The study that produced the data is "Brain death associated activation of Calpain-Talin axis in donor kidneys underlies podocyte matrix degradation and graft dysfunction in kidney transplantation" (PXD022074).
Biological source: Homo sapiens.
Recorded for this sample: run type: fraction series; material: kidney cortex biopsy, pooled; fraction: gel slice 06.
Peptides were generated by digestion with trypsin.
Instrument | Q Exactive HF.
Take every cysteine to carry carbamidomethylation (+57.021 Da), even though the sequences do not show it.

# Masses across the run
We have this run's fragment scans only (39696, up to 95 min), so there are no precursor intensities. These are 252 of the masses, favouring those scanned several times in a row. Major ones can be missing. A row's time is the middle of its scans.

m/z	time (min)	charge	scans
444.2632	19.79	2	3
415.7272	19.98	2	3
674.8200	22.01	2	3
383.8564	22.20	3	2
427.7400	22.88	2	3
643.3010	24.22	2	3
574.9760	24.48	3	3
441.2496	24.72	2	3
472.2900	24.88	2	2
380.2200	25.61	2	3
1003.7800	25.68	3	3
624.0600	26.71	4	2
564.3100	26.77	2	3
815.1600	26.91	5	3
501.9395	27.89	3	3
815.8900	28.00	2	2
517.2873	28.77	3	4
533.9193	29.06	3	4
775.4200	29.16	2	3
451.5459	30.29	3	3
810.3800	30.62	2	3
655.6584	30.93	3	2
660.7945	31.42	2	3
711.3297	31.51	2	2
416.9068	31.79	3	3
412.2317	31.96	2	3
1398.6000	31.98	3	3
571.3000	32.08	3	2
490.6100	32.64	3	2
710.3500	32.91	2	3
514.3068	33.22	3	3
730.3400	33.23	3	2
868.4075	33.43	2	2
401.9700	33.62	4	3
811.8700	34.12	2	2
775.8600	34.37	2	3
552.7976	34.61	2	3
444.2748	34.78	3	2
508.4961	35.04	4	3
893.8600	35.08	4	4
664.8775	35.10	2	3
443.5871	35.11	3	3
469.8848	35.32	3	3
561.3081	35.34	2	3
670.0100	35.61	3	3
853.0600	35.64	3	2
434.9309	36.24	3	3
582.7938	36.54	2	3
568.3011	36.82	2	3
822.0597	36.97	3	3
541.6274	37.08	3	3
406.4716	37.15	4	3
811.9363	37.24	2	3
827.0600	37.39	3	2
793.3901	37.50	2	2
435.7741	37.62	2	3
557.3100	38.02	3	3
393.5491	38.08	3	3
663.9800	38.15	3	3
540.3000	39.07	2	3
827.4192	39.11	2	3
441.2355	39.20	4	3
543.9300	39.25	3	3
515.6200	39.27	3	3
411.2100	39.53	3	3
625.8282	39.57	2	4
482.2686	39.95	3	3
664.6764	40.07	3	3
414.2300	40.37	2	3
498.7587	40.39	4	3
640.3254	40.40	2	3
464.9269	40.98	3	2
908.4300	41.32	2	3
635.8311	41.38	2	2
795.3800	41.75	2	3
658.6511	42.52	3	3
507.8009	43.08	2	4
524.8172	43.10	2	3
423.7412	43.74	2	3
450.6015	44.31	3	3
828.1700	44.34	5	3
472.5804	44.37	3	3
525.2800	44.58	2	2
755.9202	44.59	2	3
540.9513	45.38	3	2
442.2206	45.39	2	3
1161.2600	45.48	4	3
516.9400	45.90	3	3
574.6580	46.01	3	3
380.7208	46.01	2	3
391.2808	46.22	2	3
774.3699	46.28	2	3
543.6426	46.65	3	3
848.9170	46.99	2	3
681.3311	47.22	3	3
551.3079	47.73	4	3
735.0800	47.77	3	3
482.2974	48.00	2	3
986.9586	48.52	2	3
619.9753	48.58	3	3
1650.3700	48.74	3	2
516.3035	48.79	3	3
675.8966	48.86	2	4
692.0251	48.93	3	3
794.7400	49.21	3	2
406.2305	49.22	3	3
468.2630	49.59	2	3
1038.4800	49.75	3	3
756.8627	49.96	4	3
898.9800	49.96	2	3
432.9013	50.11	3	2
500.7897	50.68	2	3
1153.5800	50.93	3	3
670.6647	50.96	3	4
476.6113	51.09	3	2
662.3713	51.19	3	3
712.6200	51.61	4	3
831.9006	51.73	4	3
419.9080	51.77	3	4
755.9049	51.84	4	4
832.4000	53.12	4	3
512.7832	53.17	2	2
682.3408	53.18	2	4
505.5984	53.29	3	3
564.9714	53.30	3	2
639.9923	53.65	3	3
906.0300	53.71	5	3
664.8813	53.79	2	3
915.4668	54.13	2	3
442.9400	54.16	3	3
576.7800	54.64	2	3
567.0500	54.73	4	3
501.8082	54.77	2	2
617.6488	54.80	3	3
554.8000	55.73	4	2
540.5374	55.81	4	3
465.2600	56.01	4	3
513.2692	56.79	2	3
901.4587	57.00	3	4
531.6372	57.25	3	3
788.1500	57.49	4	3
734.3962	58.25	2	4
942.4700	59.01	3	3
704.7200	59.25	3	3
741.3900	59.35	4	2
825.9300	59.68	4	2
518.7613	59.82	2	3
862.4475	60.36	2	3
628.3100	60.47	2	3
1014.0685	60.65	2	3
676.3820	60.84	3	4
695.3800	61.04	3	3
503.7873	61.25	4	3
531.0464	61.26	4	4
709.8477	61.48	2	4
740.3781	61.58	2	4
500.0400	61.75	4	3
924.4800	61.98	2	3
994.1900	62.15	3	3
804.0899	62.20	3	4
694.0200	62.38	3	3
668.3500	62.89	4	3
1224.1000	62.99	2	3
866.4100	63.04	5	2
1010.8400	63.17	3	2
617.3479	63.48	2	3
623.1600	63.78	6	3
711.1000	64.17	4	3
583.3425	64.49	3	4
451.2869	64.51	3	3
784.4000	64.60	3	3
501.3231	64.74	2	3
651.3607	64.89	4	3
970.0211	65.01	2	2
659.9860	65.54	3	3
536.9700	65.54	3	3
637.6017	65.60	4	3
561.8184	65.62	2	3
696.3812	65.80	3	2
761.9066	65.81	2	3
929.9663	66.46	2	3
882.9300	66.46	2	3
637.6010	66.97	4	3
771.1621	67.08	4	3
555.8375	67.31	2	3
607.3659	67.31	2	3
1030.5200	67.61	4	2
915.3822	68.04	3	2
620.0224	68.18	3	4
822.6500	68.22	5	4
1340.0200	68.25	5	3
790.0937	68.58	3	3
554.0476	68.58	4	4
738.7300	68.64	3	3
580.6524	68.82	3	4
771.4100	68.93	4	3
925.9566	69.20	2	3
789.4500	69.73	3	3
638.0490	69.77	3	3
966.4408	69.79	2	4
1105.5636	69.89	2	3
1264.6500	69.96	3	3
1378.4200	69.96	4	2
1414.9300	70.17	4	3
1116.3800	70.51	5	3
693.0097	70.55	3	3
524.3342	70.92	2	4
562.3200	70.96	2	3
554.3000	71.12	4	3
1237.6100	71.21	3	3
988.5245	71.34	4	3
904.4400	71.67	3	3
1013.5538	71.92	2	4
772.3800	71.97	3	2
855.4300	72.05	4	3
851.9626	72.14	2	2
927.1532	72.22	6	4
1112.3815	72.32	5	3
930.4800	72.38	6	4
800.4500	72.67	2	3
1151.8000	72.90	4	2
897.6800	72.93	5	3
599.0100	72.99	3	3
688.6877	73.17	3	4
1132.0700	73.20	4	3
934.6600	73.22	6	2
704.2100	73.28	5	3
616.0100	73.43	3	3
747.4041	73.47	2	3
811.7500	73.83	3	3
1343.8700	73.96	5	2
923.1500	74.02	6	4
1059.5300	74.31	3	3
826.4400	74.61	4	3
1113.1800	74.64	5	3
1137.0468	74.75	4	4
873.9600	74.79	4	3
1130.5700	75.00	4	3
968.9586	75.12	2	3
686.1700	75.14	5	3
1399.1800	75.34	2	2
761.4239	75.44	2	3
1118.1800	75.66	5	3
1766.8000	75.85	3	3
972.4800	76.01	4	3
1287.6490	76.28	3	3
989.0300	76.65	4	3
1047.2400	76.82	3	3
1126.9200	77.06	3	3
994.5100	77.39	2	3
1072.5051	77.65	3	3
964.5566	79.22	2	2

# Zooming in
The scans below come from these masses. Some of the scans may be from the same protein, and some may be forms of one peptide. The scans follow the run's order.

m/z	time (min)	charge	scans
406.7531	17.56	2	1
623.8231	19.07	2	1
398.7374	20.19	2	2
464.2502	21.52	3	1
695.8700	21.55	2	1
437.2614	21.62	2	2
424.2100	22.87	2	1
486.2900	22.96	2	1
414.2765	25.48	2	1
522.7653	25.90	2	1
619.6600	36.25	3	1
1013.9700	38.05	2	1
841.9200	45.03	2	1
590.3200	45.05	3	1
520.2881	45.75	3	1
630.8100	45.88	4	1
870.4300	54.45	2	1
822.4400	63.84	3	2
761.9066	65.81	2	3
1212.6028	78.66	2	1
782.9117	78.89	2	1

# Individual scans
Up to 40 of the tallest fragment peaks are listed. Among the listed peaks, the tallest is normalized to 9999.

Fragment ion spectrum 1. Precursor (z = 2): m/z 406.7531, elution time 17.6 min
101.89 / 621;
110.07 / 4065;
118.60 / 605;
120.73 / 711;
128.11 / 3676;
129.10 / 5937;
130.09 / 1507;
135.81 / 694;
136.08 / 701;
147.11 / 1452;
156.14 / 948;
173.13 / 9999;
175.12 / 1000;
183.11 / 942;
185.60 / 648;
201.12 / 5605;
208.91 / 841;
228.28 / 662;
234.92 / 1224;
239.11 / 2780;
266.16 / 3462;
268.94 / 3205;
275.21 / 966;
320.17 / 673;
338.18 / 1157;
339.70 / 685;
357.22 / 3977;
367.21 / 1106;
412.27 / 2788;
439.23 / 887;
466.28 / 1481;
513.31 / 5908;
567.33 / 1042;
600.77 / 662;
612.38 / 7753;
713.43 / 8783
Ion assignments: y_1 +K (147.11), y_2 +K (275.21), y_3 +H (412.27), y_4 +T (513.31), y_5 +V (612.38), y_6 +T (713.43), y_6²⁺ (357.22), b_2 +VT (201.12), y_1-H2O (129.10), y_1-NH3 (130.09), b_2-H2O (183.11), a_2 (173.13), internal-TH (239.11), internal-HK (266.16), internal-VTH-H2O (320.17), internal-VTH (338.18), internal-THK (367.21), internal-TVTH (439.23), internal-VTHK (466.28), immonium H (110.07)
Plausible peptides: {"VTVTHKK": "99%"}

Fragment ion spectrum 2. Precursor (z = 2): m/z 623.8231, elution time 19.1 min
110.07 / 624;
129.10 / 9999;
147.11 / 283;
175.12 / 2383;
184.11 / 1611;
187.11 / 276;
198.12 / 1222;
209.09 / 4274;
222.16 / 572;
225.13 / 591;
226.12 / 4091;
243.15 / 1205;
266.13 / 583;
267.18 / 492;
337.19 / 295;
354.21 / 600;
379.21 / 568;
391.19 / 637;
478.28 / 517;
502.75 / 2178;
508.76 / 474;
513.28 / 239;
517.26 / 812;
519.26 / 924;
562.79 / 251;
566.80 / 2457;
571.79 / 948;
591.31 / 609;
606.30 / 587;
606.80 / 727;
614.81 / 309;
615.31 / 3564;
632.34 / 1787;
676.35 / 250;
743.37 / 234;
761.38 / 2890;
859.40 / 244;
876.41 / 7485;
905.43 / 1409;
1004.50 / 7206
Ion assignments: y_1 +R (175.12), y_3 +SE (391.19), y_4 +Q (519.26), y_5 +L (632.34), y_6 +E (761.38), y_7 +D (876.41), y_8 +K (1004.50), y_8²⁺ (502.75), y_9²⁺ +K (566.80), b_2 +NK (243.15), b_5 +KDE (615.31), y_6-H2O (743.37), b_2-H2O (225.13), b_2-NH3 (226.12), b_3-NH3 (354.21), prec-H2O²⁺ (614.81)
Plausible peptides: {"NKKDELQSER": "99%"}

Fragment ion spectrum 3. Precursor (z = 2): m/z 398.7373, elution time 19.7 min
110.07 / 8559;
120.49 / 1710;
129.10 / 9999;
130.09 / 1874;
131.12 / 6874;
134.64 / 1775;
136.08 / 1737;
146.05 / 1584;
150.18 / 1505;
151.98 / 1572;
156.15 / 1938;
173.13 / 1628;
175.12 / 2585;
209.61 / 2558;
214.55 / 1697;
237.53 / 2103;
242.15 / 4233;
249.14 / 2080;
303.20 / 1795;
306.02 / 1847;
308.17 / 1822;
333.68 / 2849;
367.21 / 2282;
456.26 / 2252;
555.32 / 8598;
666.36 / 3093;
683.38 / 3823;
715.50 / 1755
Ion assignments: y_4 (456.26), y_5 +V (555.32), y_6 +Q (683.38), b_2 +LQ (242.15), y_1-H2O (129.10), y_1-NH3 (130.09), y_3-H2O (367.21), y_6-NH3 (666.36), y_6-NH3²⁺ (333.68), internal-VAH (308.17), immonium H (110.07)
Plausible peptides: {"LQVAHTK": "95%"}

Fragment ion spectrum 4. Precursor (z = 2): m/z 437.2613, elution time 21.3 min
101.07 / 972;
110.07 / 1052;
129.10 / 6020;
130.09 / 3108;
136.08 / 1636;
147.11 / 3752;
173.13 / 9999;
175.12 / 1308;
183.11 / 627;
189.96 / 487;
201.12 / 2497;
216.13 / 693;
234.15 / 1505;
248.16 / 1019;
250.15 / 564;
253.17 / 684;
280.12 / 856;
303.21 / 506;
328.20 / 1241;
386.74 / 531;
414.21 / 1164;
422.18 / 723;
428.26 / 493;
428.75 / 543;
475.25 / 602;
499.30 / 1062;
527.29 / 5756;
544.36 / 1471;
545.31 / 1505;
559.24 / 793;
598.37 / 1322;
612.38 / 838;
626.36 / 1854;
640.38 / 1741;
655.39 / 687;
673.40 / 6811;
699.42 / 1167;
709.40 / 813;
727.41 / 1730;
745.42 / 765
Ion assignments: y_1 +K (147.11), y_2 +R (303.21), y_4 +QL (544.36), y_5 +E (673.40), y_6²⁺ +V (386.74), b_2 +TV (201.12), b_6 (727.41), y_1-H2O (129.10), y_1-NH3 (130.09), y_5-H2O (655.39), y_5-H2O²⁺ (328.20), b_2-H2O (183.11), b_6-H2O (709.40), a_2 (173.13), a_6 (699.42), prec-H2O²⁺ (428.26), prec-NH3²⁺ (428.75), internal-EQLR (527.29), immonium Q (101.07)
Plausible peptides: {"TVEQLRK": "98%"}

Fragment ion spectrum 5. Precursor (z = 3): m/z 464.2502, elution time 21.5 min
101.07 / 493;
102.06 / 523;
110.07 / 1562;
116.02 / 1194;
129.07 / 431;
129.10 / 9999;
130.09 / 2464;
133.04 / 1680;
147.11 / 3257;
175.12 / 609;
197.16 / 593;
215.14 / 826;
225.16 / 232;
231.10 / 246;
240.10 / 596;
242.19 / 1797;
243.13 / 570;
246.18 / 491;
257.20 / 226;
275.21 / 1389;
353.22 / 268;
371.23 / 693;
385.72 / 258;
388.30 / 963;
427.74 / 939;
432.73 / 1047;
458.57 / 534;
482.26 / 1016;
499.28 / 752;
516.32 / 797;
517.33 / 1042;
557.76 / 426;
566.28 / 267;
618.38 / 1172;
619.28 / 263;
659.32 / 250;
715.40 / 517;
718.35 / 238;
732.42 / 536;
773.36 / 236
Ion assignments: y_1 +K (147.11), y_2 +K (275.21), y_4 +EL (517.33), y_5 +T (618.38), y_6 +N (732.42), b_2 +KL (242.19), b_3 +E (371.23), b_5 +QC (659.32), b_6 +N (773.36), y_1-H2O (129.10), y_1-NH3 (130.09), y_2-H2O (257.20), y_6-NH3 (715.40), y_9-H2O²⁺ (566.28), b_2-NH3 (225.16), b_3-H2O (353.22), b_4-NH3 (482.26), prec-NH3³⁺ (458.57), internal-LE-CO (215.14), internal-TE (231.10), internal-LE (243.13), immonium Q (101.07), immonium E (102.06), immonium C(cam) (133.04)
Plausible peptides: {"KLEQCNTELKK": "99%"}

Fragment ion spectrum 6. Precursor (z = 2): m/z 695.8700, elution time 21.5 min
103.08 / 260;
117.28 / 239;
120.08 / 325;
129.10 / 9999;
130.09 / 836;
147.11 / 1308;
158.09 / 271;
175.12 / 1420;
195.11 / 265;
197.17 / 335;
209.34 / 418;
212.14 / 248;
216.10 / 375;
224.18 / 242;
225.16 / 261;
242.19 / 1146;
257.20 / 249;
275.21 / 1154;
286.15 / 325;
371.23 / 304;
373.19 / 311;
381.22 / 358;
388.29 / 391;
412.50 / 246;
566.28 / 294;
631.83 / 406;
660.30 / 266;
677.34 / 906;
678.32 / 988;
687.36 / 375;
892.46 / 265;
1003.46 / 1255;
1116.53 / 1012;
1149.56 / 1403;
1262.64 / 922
The same neutral mass as scan 5, in a different charge state and at about the same time. Recurring here: scan 5's b_2, b_3, y_1 and y_2.
Ion assignments: y_1 +K (147.11), y_2 +K (275.21), y_3 +L (388.29), y_7 (892.46), y_9 +EQ (1149.56), y_10 +L (1262.64), y_10²⁺ (631.83), b_2 +KL (242.19), b_3 +E (371.23), b_8 (1003.46), b_9 +L (1116.53), y_1-H2O (129.10), y_1-NH3 (130.09), y_2-H2O (257.20), y_9-H2O²⁺ (566.28), b_2-H2O (224.18), b_2-NH3 (225.16), prec-NH3²⁺ (687.36)
Plausible peptides: {"KLEQCNTELKK": "99%"}

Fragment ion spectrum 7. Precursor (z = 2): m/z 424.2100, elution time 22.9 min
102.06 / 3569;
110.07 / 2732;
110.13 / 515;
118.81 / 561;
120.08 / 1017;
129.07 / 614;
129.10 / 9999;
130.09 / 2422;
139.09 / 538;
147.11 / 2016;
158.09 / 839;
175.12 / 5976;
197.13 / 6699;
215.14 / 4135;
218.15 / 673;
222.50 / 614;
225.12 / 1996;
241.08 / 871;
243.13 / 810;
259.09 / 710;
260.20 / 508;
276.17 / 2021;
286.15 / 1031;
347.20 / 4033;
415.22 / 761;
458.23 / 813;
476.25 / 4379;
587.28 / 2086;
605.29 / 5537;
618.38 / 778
Ion assignments: y_1 +R (175.12), y_2 +T (276.17), y_3 +A (347.20), y_4 +E (476.25), y_5 +E (605.29), b_2 +EL (243.13), y_1-NH3 (158.09), y_4-H2O (458.23), y_5-H2O (587.28), b_2-H2O (225.12), a_1 (102.06), a_2 (215.14), internal-EE-H2O (241.08), internal-EE (259.09)
Plausible peptides: {"ELEEATR": "99%"}

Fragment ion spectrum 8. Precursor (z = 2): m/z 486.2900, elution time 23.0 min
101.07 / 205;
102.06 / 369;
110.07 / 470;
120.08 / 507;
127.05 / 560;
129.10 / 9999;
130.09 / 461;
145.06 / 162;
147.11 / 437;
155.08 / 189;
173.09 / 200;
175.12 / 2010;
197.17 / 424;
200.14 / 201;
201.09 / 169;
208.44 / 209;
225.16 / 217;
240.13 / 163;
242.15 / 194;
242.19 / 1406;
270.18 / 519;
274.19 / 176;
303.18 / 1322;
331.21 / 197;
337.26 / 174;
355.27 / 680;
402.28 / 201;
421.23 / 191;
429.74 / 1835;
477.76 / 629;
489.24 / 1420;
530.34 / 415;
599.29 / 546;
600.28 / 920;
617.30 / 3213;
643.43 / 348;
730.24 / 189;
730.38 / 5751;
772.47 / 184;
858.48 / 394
Ion assignments: y_1 +R (175.12), y_2 +Q (303.18), y_4 +GE (489.24), y_5 +Q (617.30), y_6 +I (730.38), y_7 +K (858.48), y_7²⁺ (429.74), b_2 +LK (242.19), b_3 +I (355.27), y_5-H2O (599.29), y_5-NH3 (600.28), y_7-NH3²⁺ (421.23), b_2-NH3 (225.16), b_3-H2O (337.26), internal-IQ (242.15), immonium Q (101.07), immonium E (102.06)
Plausible peptides: {"LKIQGEQR": "90%"}

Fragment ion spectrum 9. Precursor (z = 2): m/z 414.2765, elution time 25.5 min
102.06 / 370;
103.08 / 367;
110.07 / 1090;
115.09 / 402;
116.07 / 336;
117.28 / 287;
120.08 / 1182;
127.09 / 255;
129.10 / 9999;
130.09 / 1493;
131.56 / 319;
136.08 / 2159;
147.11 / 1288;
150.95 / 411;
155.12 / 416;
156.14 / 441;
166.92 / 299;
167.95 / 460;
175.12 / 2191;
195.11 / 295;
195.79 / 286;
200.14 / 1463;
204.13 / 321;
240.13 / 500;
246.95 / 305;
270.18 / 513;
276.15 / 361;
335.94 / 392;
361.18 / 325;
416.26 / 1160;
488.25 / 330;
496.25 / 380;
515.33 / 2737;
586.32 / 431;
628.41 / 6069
Ion assignments: y_1 +R (175.12), y_3 +IQ (416.26), y_4 +V (515.33), y_5 +L (628.41), b_2 +AK (200.14)
Plausible peptides: {"AKLVIQR": "95%"}

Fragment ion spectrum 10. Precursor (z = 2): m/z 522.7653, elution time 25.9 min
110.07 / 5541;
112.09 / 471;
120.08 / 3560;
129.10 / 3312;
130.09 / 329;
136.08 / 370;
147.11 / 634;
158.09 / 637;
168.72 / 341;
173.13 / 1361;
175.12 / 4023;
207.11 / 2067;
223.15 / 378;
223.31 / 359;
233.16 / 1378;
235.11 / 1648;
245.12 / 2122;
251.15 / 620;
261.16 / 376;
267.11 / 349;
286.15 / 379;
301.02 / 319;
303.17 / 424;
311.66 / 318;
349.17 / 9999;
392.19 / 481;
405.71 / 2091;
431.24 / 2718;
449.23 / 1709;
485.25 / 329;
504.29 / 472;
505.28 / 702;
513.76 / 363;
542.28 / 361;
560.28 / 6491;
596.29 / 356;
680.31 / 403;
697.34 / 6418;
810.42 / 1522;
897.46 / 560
Ion assignments: y_1 +R (175.12), y_2 +Q (303.17), y_3 +Q (431.24), y_4 +E (560.28), y_5 +H (697.34), y_5²⁺ (349.17), y_6 +L (810.42), y_6²⁺ (405.71), y_7 +S (897.46), y_7²⁺ (449.23), b_2 +FS (235.11), b_4 +LH (485.25), y_1-NH3 (158.09), y_2-NH3 (286.15), y_5-NH3 (680.31), a_2 (207.11), prec-H2O²⁺ (513.76), internal-LH-CO (223.15), internal-LH (251.15), internal-HE (267.11), immonium H (110.07), immonium R-NH3 (112.09), immonium F (120.08)
Plausible peptides: {"FSLHEQQR": "99%"}

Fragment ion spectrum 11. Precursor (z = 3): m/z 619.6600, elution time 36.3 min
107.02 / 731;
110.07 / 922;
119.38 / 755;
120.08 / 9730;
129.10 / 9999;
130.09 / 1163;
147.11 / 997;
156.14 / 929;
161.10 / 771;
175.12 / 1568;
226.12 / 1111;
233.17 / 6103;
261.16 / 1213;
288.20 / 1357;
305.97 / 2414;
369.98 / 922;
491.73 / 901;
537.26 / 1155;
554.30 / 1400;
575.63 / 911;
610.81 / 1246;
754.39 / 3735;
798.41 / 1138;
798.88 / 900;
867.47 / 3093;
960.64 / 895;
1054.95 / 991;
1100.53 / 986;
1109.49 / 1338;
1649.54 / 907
Ion assignments: y_1 +R (175.12), y_2 +I (288.20), y_4 +HE (554.30), y_6 +AE (754.39), y_7 +I (867.47), y_14²⁺ (798.41), b_2 +FI (261.16), a_2 (233.17), immonium H (110.07), immonium F (120.08)
Plausible peptides: {"FIDASNKNVIAEHEIR with an M+1 precursor": "90%"}

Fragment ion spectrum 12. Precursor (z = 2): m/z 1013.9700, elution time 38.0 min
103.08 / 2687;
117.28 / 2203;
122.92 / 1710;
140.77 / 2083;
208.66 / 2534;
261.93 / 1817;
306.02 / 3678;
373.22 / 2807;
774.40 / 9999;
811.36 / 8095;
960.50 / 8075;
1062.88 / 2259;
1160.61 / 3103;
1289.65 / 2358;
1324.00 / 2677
Ion assignments: y_3 +TPR (373.22), y_8 (774.40), y_10 +SV (960.50), y_12 +SL (1160.61), y_13 +E (1289.65)
Plausible peptides: {"TSSTCSNESLSVGGTSVTPR": "90%"}

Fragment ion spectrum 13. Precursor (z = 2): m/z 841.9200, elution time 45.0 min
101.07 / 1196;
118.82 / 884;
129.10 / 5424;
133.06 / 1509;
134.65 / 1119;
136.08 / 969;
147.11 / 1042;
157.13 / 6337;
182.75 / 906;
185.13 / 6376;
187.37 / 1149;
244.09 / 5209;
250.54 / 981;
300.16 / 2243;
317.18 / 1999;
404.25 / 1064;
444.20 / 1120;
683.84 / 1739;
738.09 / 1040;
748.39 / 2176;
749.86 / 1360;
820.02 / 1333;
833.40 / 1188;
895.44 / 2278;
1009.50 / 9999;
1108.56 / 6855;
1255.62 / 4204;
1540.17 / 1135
Ion assignments: y_1 +K (147.11), y_3 +KE (404.25), y_6 +SEQ (748.39), y_7 +F (895.44), y_8 +N (1009.50), y_9 +V (1108.56), y_10 +F (1255.62), y_12²⁺ +DQ (749.86), b_2 +AL (185.13), b_3 +D (300.16), y_1-H2O (129.10), y_11-NH3²⁺ (683.84), a_2 (157.13), prec-NH3²⁺ (833.40), internal-DQ (244.09), immonium Q (101.07)
Plausible peptides: {"ALDQFVNFSEQKEK": "99%"}

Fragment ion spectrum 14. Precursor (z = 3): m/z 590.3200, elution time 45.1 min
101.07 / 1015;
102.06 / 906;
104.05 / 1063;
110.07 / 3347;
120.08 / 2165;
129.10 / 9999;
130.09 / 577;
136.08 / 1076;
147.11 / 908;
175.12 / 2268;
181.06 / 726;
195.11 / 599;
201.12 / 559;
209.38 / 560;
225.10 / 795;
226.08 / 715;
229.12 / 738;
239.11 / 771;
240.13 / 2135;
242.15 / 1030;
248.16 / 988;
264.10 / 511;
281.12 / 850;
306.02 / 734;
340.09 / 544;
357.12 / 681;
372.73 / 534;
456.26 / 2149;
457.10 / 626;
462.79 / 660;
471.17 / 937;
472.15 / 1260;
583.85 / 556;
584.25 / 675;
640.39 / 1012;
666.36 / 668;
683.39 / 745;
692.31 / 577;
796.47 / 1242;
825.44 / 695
Ion assignments: y_1 +K (147.11), y_2 +T (248.16), y_4 +AH (456.26), y_6 +QV (683.39), y_7 +L (796.47), y_8²⁺ +K (462.79), y_10²⁺ +LE (583.85), y_11²⁺ +L (640.39), y_1-H2O (129.10), y_1-NH3 (130.09), y_6-NH3 (666.36), b_2-H2O (225.10), b_2-NH3 (226.08), b_3-NH3 (357.12), b_4-H2O (471.17), b_4-NH3 (472.15), b_5-H2O (584.25), a_1 (101.07), internal-DL-CO (201.12), internal-DL (229.12), internal-HT (239.11), internal-LQ (242.15), immonium E (102.06), immonium M (104.05), immonium H (110.07)
Plausible peptides: {"QNMDLLEKLQVAHTK with an M+1 precursor": "99%"}

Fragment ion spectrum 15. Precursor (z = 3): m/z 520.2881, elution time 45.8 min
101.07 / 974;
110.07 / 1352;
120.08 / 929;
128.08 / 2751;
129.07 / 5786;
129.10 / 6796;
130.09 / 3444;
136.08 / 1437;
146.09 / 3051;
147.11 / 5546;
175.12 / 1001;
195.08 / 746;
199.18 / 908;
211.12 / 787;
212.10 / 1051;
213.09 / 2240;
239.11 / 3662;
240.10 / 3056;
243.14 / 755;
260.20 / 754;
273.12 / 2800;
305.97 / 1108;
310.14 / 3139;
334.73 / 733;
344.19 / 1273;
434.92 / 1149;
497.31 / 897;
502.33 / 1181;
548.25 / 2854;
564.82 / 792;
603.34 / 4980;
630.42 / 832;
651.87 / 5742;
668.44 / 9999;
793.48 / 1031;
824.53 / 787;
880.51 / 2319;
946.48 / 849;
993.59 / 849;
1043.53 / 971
Ion assignments: y_1 +K (147.11), y_2 +L (260.20), y_4 +EL (502.33), y_5 +K (630.42), y_6 +Y (793.48), y_7 +S (880.51), y_8 +I (993.59), y_8²⁺ (497.31), y_10²⁺ +PD (603.34), y_11²⁺ +P (651.87), y_11³⁺ (434.92), y_1-H2O (129.10), y_1-NH3 (130.09), b_2-H2O (239.11), b_2-NH3 (240.10), b_5-H2O (548.25), a_1 (101.07), internal-PD (213.09), internal-PPD (310.14), immonium Y (136.08)
Plausible peptides: {"QQPPDISYKELLK": "99%"}

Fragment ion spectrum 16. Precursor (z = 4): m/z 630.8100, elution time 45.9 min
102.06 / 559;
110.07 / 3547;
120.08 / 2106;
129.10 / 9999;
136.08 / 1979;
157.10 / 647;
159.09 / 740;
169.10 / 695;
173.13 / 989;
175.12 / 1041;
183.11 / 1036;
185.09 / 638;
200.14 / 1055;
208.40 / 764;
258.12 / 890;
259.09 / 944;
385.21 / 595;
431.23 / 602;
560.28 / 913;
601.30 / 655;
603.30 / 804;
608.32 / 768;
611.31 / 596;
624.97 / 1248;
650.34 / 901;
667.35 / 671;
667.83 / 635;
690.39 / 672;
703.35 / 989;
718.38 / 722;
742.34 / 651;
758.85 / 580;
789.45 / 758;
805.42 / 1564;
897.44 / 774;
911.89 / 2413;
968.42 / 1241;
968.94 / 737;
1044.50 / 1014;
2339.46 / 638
Ion assignments: y_1 +R (175.12), y_3 +QQ (431.23), y_4 +E (560.28), y_7 +SLH (897.44), y_14²⁺ (911.89), y_15²⁺ +I (968.42), b_2 +KA (200.14), b_2-NH3 (183.11), internal-PSSL (385.21), immonium E (102.06), immonium H (110.07), immonium F (120.08)
Plausible peptides: {"KAPSSLIDDCMEKFSLHEQQR with an M+1 precursor": "90%"}

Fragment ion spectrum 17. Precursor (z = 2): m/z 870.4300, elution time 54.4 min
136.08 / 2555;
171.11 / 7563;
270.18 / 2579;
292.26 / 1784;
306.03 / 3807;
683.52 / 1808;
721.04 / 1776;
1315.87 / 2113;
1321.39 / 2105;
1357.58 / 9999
Ion assignments: y_11 (1357.58), b_2 +VA (171.11), b_3 +V (270.18)
Plausible peptides: {"VAVLPCSESTTCLFR": "60%"}

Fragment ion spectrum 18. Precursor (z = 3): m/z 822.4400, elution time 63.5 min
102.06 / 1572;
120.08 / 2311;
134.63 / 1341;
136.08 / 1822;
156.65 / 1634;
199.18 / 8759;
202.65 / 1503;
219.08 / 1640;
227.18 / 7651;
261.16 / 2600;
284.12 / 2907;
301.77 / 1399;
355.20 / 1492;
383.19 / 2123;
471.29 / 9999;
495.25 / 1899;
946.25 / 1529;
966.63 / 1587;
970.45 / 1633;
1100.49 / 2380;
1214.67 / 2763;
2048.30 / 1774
Ion assignments: y_2 +NK (261.16), y_4 +PL (471.29), y_11 (1214.67), b_2 +IL (227.18), a_2 (199.18), internal-PGE (284.12), internal-PGEV (383.19), immonium E (102.06), immonium F (120.08)
Plausible peptides: {"ILMEFNKM[Oxidation]NLPGEVTFLPLNK with an M+1 precursor": "35%", "ILM[Oxidation]EFNKMNLPGEVTFLPLNK with an M+1 precursor": "15%"}
The peaks do not settle the modification site.

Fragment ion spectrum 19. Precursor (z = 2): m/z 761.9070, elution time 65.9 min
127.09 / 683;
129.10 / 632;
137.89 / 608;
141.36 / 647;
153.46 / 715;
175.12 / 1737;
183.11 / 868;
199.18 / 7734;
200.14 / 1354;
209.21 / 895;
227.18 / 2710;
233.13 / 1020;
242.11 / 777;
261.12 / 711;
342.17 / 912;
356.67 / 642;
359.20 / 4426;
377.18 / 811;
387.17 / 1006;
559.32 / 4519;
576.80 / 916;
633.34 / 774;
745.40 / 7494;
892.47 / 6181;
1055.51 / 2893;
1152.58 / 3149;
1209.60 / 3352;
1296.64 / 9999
Ion assignments: y_1 +R (175.12), y_3 +PS (359.20), y_5 +SL (559.32), y_6 +W (745.40), y_7 +F (892.47), y_9 +PY (1152.58), y_9²⁺ (576.80), y_10 +G (1209.60), y_11 +S (1296.64), b_2 +LL (227.18), a_2 (199.18), internal-PY-CO (233.13), internal-SGP (242.11), internal-PY (261.12)
Plausible peptides: {"LLSGPYFWSLPSR": "99%"}

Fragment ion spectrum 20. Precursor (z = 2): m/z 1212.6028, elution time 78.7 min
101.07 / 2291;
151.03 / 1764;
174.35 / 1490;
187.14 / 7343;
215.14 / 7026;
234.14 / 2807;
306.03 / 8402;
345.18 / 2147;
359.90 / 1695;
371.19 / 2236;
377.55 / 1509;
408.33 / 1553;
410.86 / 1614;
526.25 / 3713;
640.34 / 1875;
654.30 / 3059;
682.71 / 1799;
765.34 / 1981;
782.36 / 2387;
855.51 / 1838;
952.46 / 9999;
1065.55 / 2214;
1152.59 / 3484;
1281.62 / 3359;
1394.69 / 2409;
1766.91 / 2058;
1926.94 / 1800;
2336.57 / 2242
Ion assignments: y_2 +SK (234.14), y_4 +YE (526.25), y_5 +Q (654.30), y_6 +Q (782.36), y_8 +GL (952.46), y_9 +I (1065.55), y_10 +S (1152.59), y_11 +E (1281.62), b_2 +TL (215.14), y_3-H2O (345.18), y_6-NH3 (765.34), b_6-H2O (640.34), a_2 (187.14), internal-LEQ (371.19), immonium Q (101.07)
Plausible peptides: {"TLEQSVGEWLESIGLQQYESK": "90%"}

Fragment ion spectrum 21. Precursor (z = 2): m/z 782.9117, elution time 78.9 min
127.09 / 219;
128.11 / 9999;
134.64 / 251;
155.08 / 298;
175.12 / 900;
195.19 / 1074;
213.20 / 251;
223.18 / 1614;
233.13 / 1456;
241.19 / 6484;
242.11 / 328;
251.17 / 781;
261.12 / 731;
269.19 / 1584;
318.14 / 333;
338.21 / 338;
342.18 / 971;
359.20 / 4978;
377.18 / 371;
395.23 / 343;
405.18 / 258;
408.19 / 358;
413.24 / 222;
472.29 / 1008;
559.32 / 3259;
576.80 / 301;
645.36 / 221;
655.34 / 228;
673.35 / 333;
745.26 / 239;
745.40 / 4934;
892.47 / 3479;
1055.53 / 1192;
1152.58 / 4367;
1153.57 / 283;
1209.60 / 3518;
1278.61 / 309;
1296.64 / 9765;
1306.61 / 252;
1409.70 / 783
Compared with scan 19, this peptide measures about 42.01 Da heavier. Recurring here: scan 19's y_3, y_5, y_6, y_7, y_9, y_9²⁺, y_10 and y_11. Shifted by that mass: that scan's b_2 to 269.19.
Ion assignments: y_1 +R (175.12), y_3 +PS (359.20), y_4 +L (472.29), y_5 +S (559.32), y_6 +W (745.40), y_7 +F (892.47), y_8 +Y (1055.53), y_9 +P (1152.58), y_9²⁺ (576.80), y_10 +G (1209.60), y_11 +S (1296.64), b_2 +[Acetyl]-LL (269.19), b_4 +SG (413.24), b_6 +PY (673.35), y_3-NH3 (342.18), b_2-H2O (251.17), b_3-H2O (338.21), b_4-H2O (395.23), b_6-H2O (655.34), a_1 (128.11), a_2 (241.19), a_6 (645.36), internal-GP-CO (127.09), internal-GP (155.08), internal-PY-CO (233.13), internal-SGP (242.11), internal-PY (261.12), internal-GPY (318.14), internal-SGPY (405.18), internal-PYF (408.19)
Plausible peptides: {"[Acetyl]-LLSGPYFWSLPSR": "80%"}

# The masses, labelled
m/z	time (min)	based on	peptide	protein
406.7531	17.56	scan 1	VTVTHKK	TBC1D4
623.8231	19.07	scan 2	NKKDELQSER	SMC3
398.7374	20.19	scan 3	LQVAHTK	TBC1D4
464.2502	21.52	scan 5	KLEQCNTELKK	SMC3
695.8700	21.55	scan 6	KLEQCNTELKK	SMC3
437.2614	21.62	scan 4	TVEQLRK	TBC1D4 (or a close relative)
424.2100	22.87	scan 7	ELEEATR	WWC1
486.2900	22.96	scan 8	LKIQGEQR	TBC1D4
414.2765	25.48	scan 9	AKLVIQR	TBC1D4
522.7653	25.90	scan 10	FSLHEQQR	TBC1D4
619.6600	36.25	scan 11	FIDASNKNVIAEHEIR with an M+1 precursor	ANKS1A
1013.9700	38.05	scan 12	TSSTCSNESLSVGGTSVTPR	TBC1D4
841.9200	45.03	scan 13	ALDQFVNFSEQKEK	SMC3
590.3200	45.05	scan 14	QNMDLLEKLQVAHTK with an M+1 precursor	TBC1D4
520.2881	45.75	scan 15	QQPPDISYKELLK	TBC1D4
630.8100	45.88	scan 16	KAPSSLIDDCMEKFSLHEQQR with an M+1 precursor	TBC1D4
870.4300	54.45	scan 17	VAVLPCSESTTCLFR (uncertain)	WWC1, if the peptide is right
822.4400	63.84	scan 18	ILMEFNKM[Oxidation]NLPGEVTFLPLNK with an M+1 precursor (only a guess)	SMC3, if the peptide is right
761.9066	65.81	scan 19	LLSGPYFWSLPSR	HSPG2
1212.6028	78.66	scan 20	TLEQSVGEWLESIGLQQYESK	ANKS1A
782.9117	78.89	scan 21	[Acetyl]-LLSGPYFWSLPSR (uncertain)	HSPG2, if the peptide is right

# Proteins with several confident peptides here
- Scans 1, 3, 4, 8, 9, 10, 12, 14, 15 and 16: 10 peptides of TBC1 domain family member 4 (TBC1D4, O60343). These scans cover residues 210-244, 476-482, 749-768, 945-957, 1212-1226 and 1261-1267 of its 1298 residues. 1 of the peptides could also come from a close relative.
- Scans 2, 5, 6 and 13: 3 peptides of Structural maintenance of chromosomes protein 3 (SMC3, Q9UQE7). These scans cover residues 460-469, 968-978 and 986-999 of its 1217 residues. Scan 18 may belong here too.
- Scans 11 and 20: 2 peptides of Ankyrin repeat and SAM domain-containing protein 1A (ANKS1A, Q92625). These scans cover residues 696-716 and 992-1007 of its 1134 residues.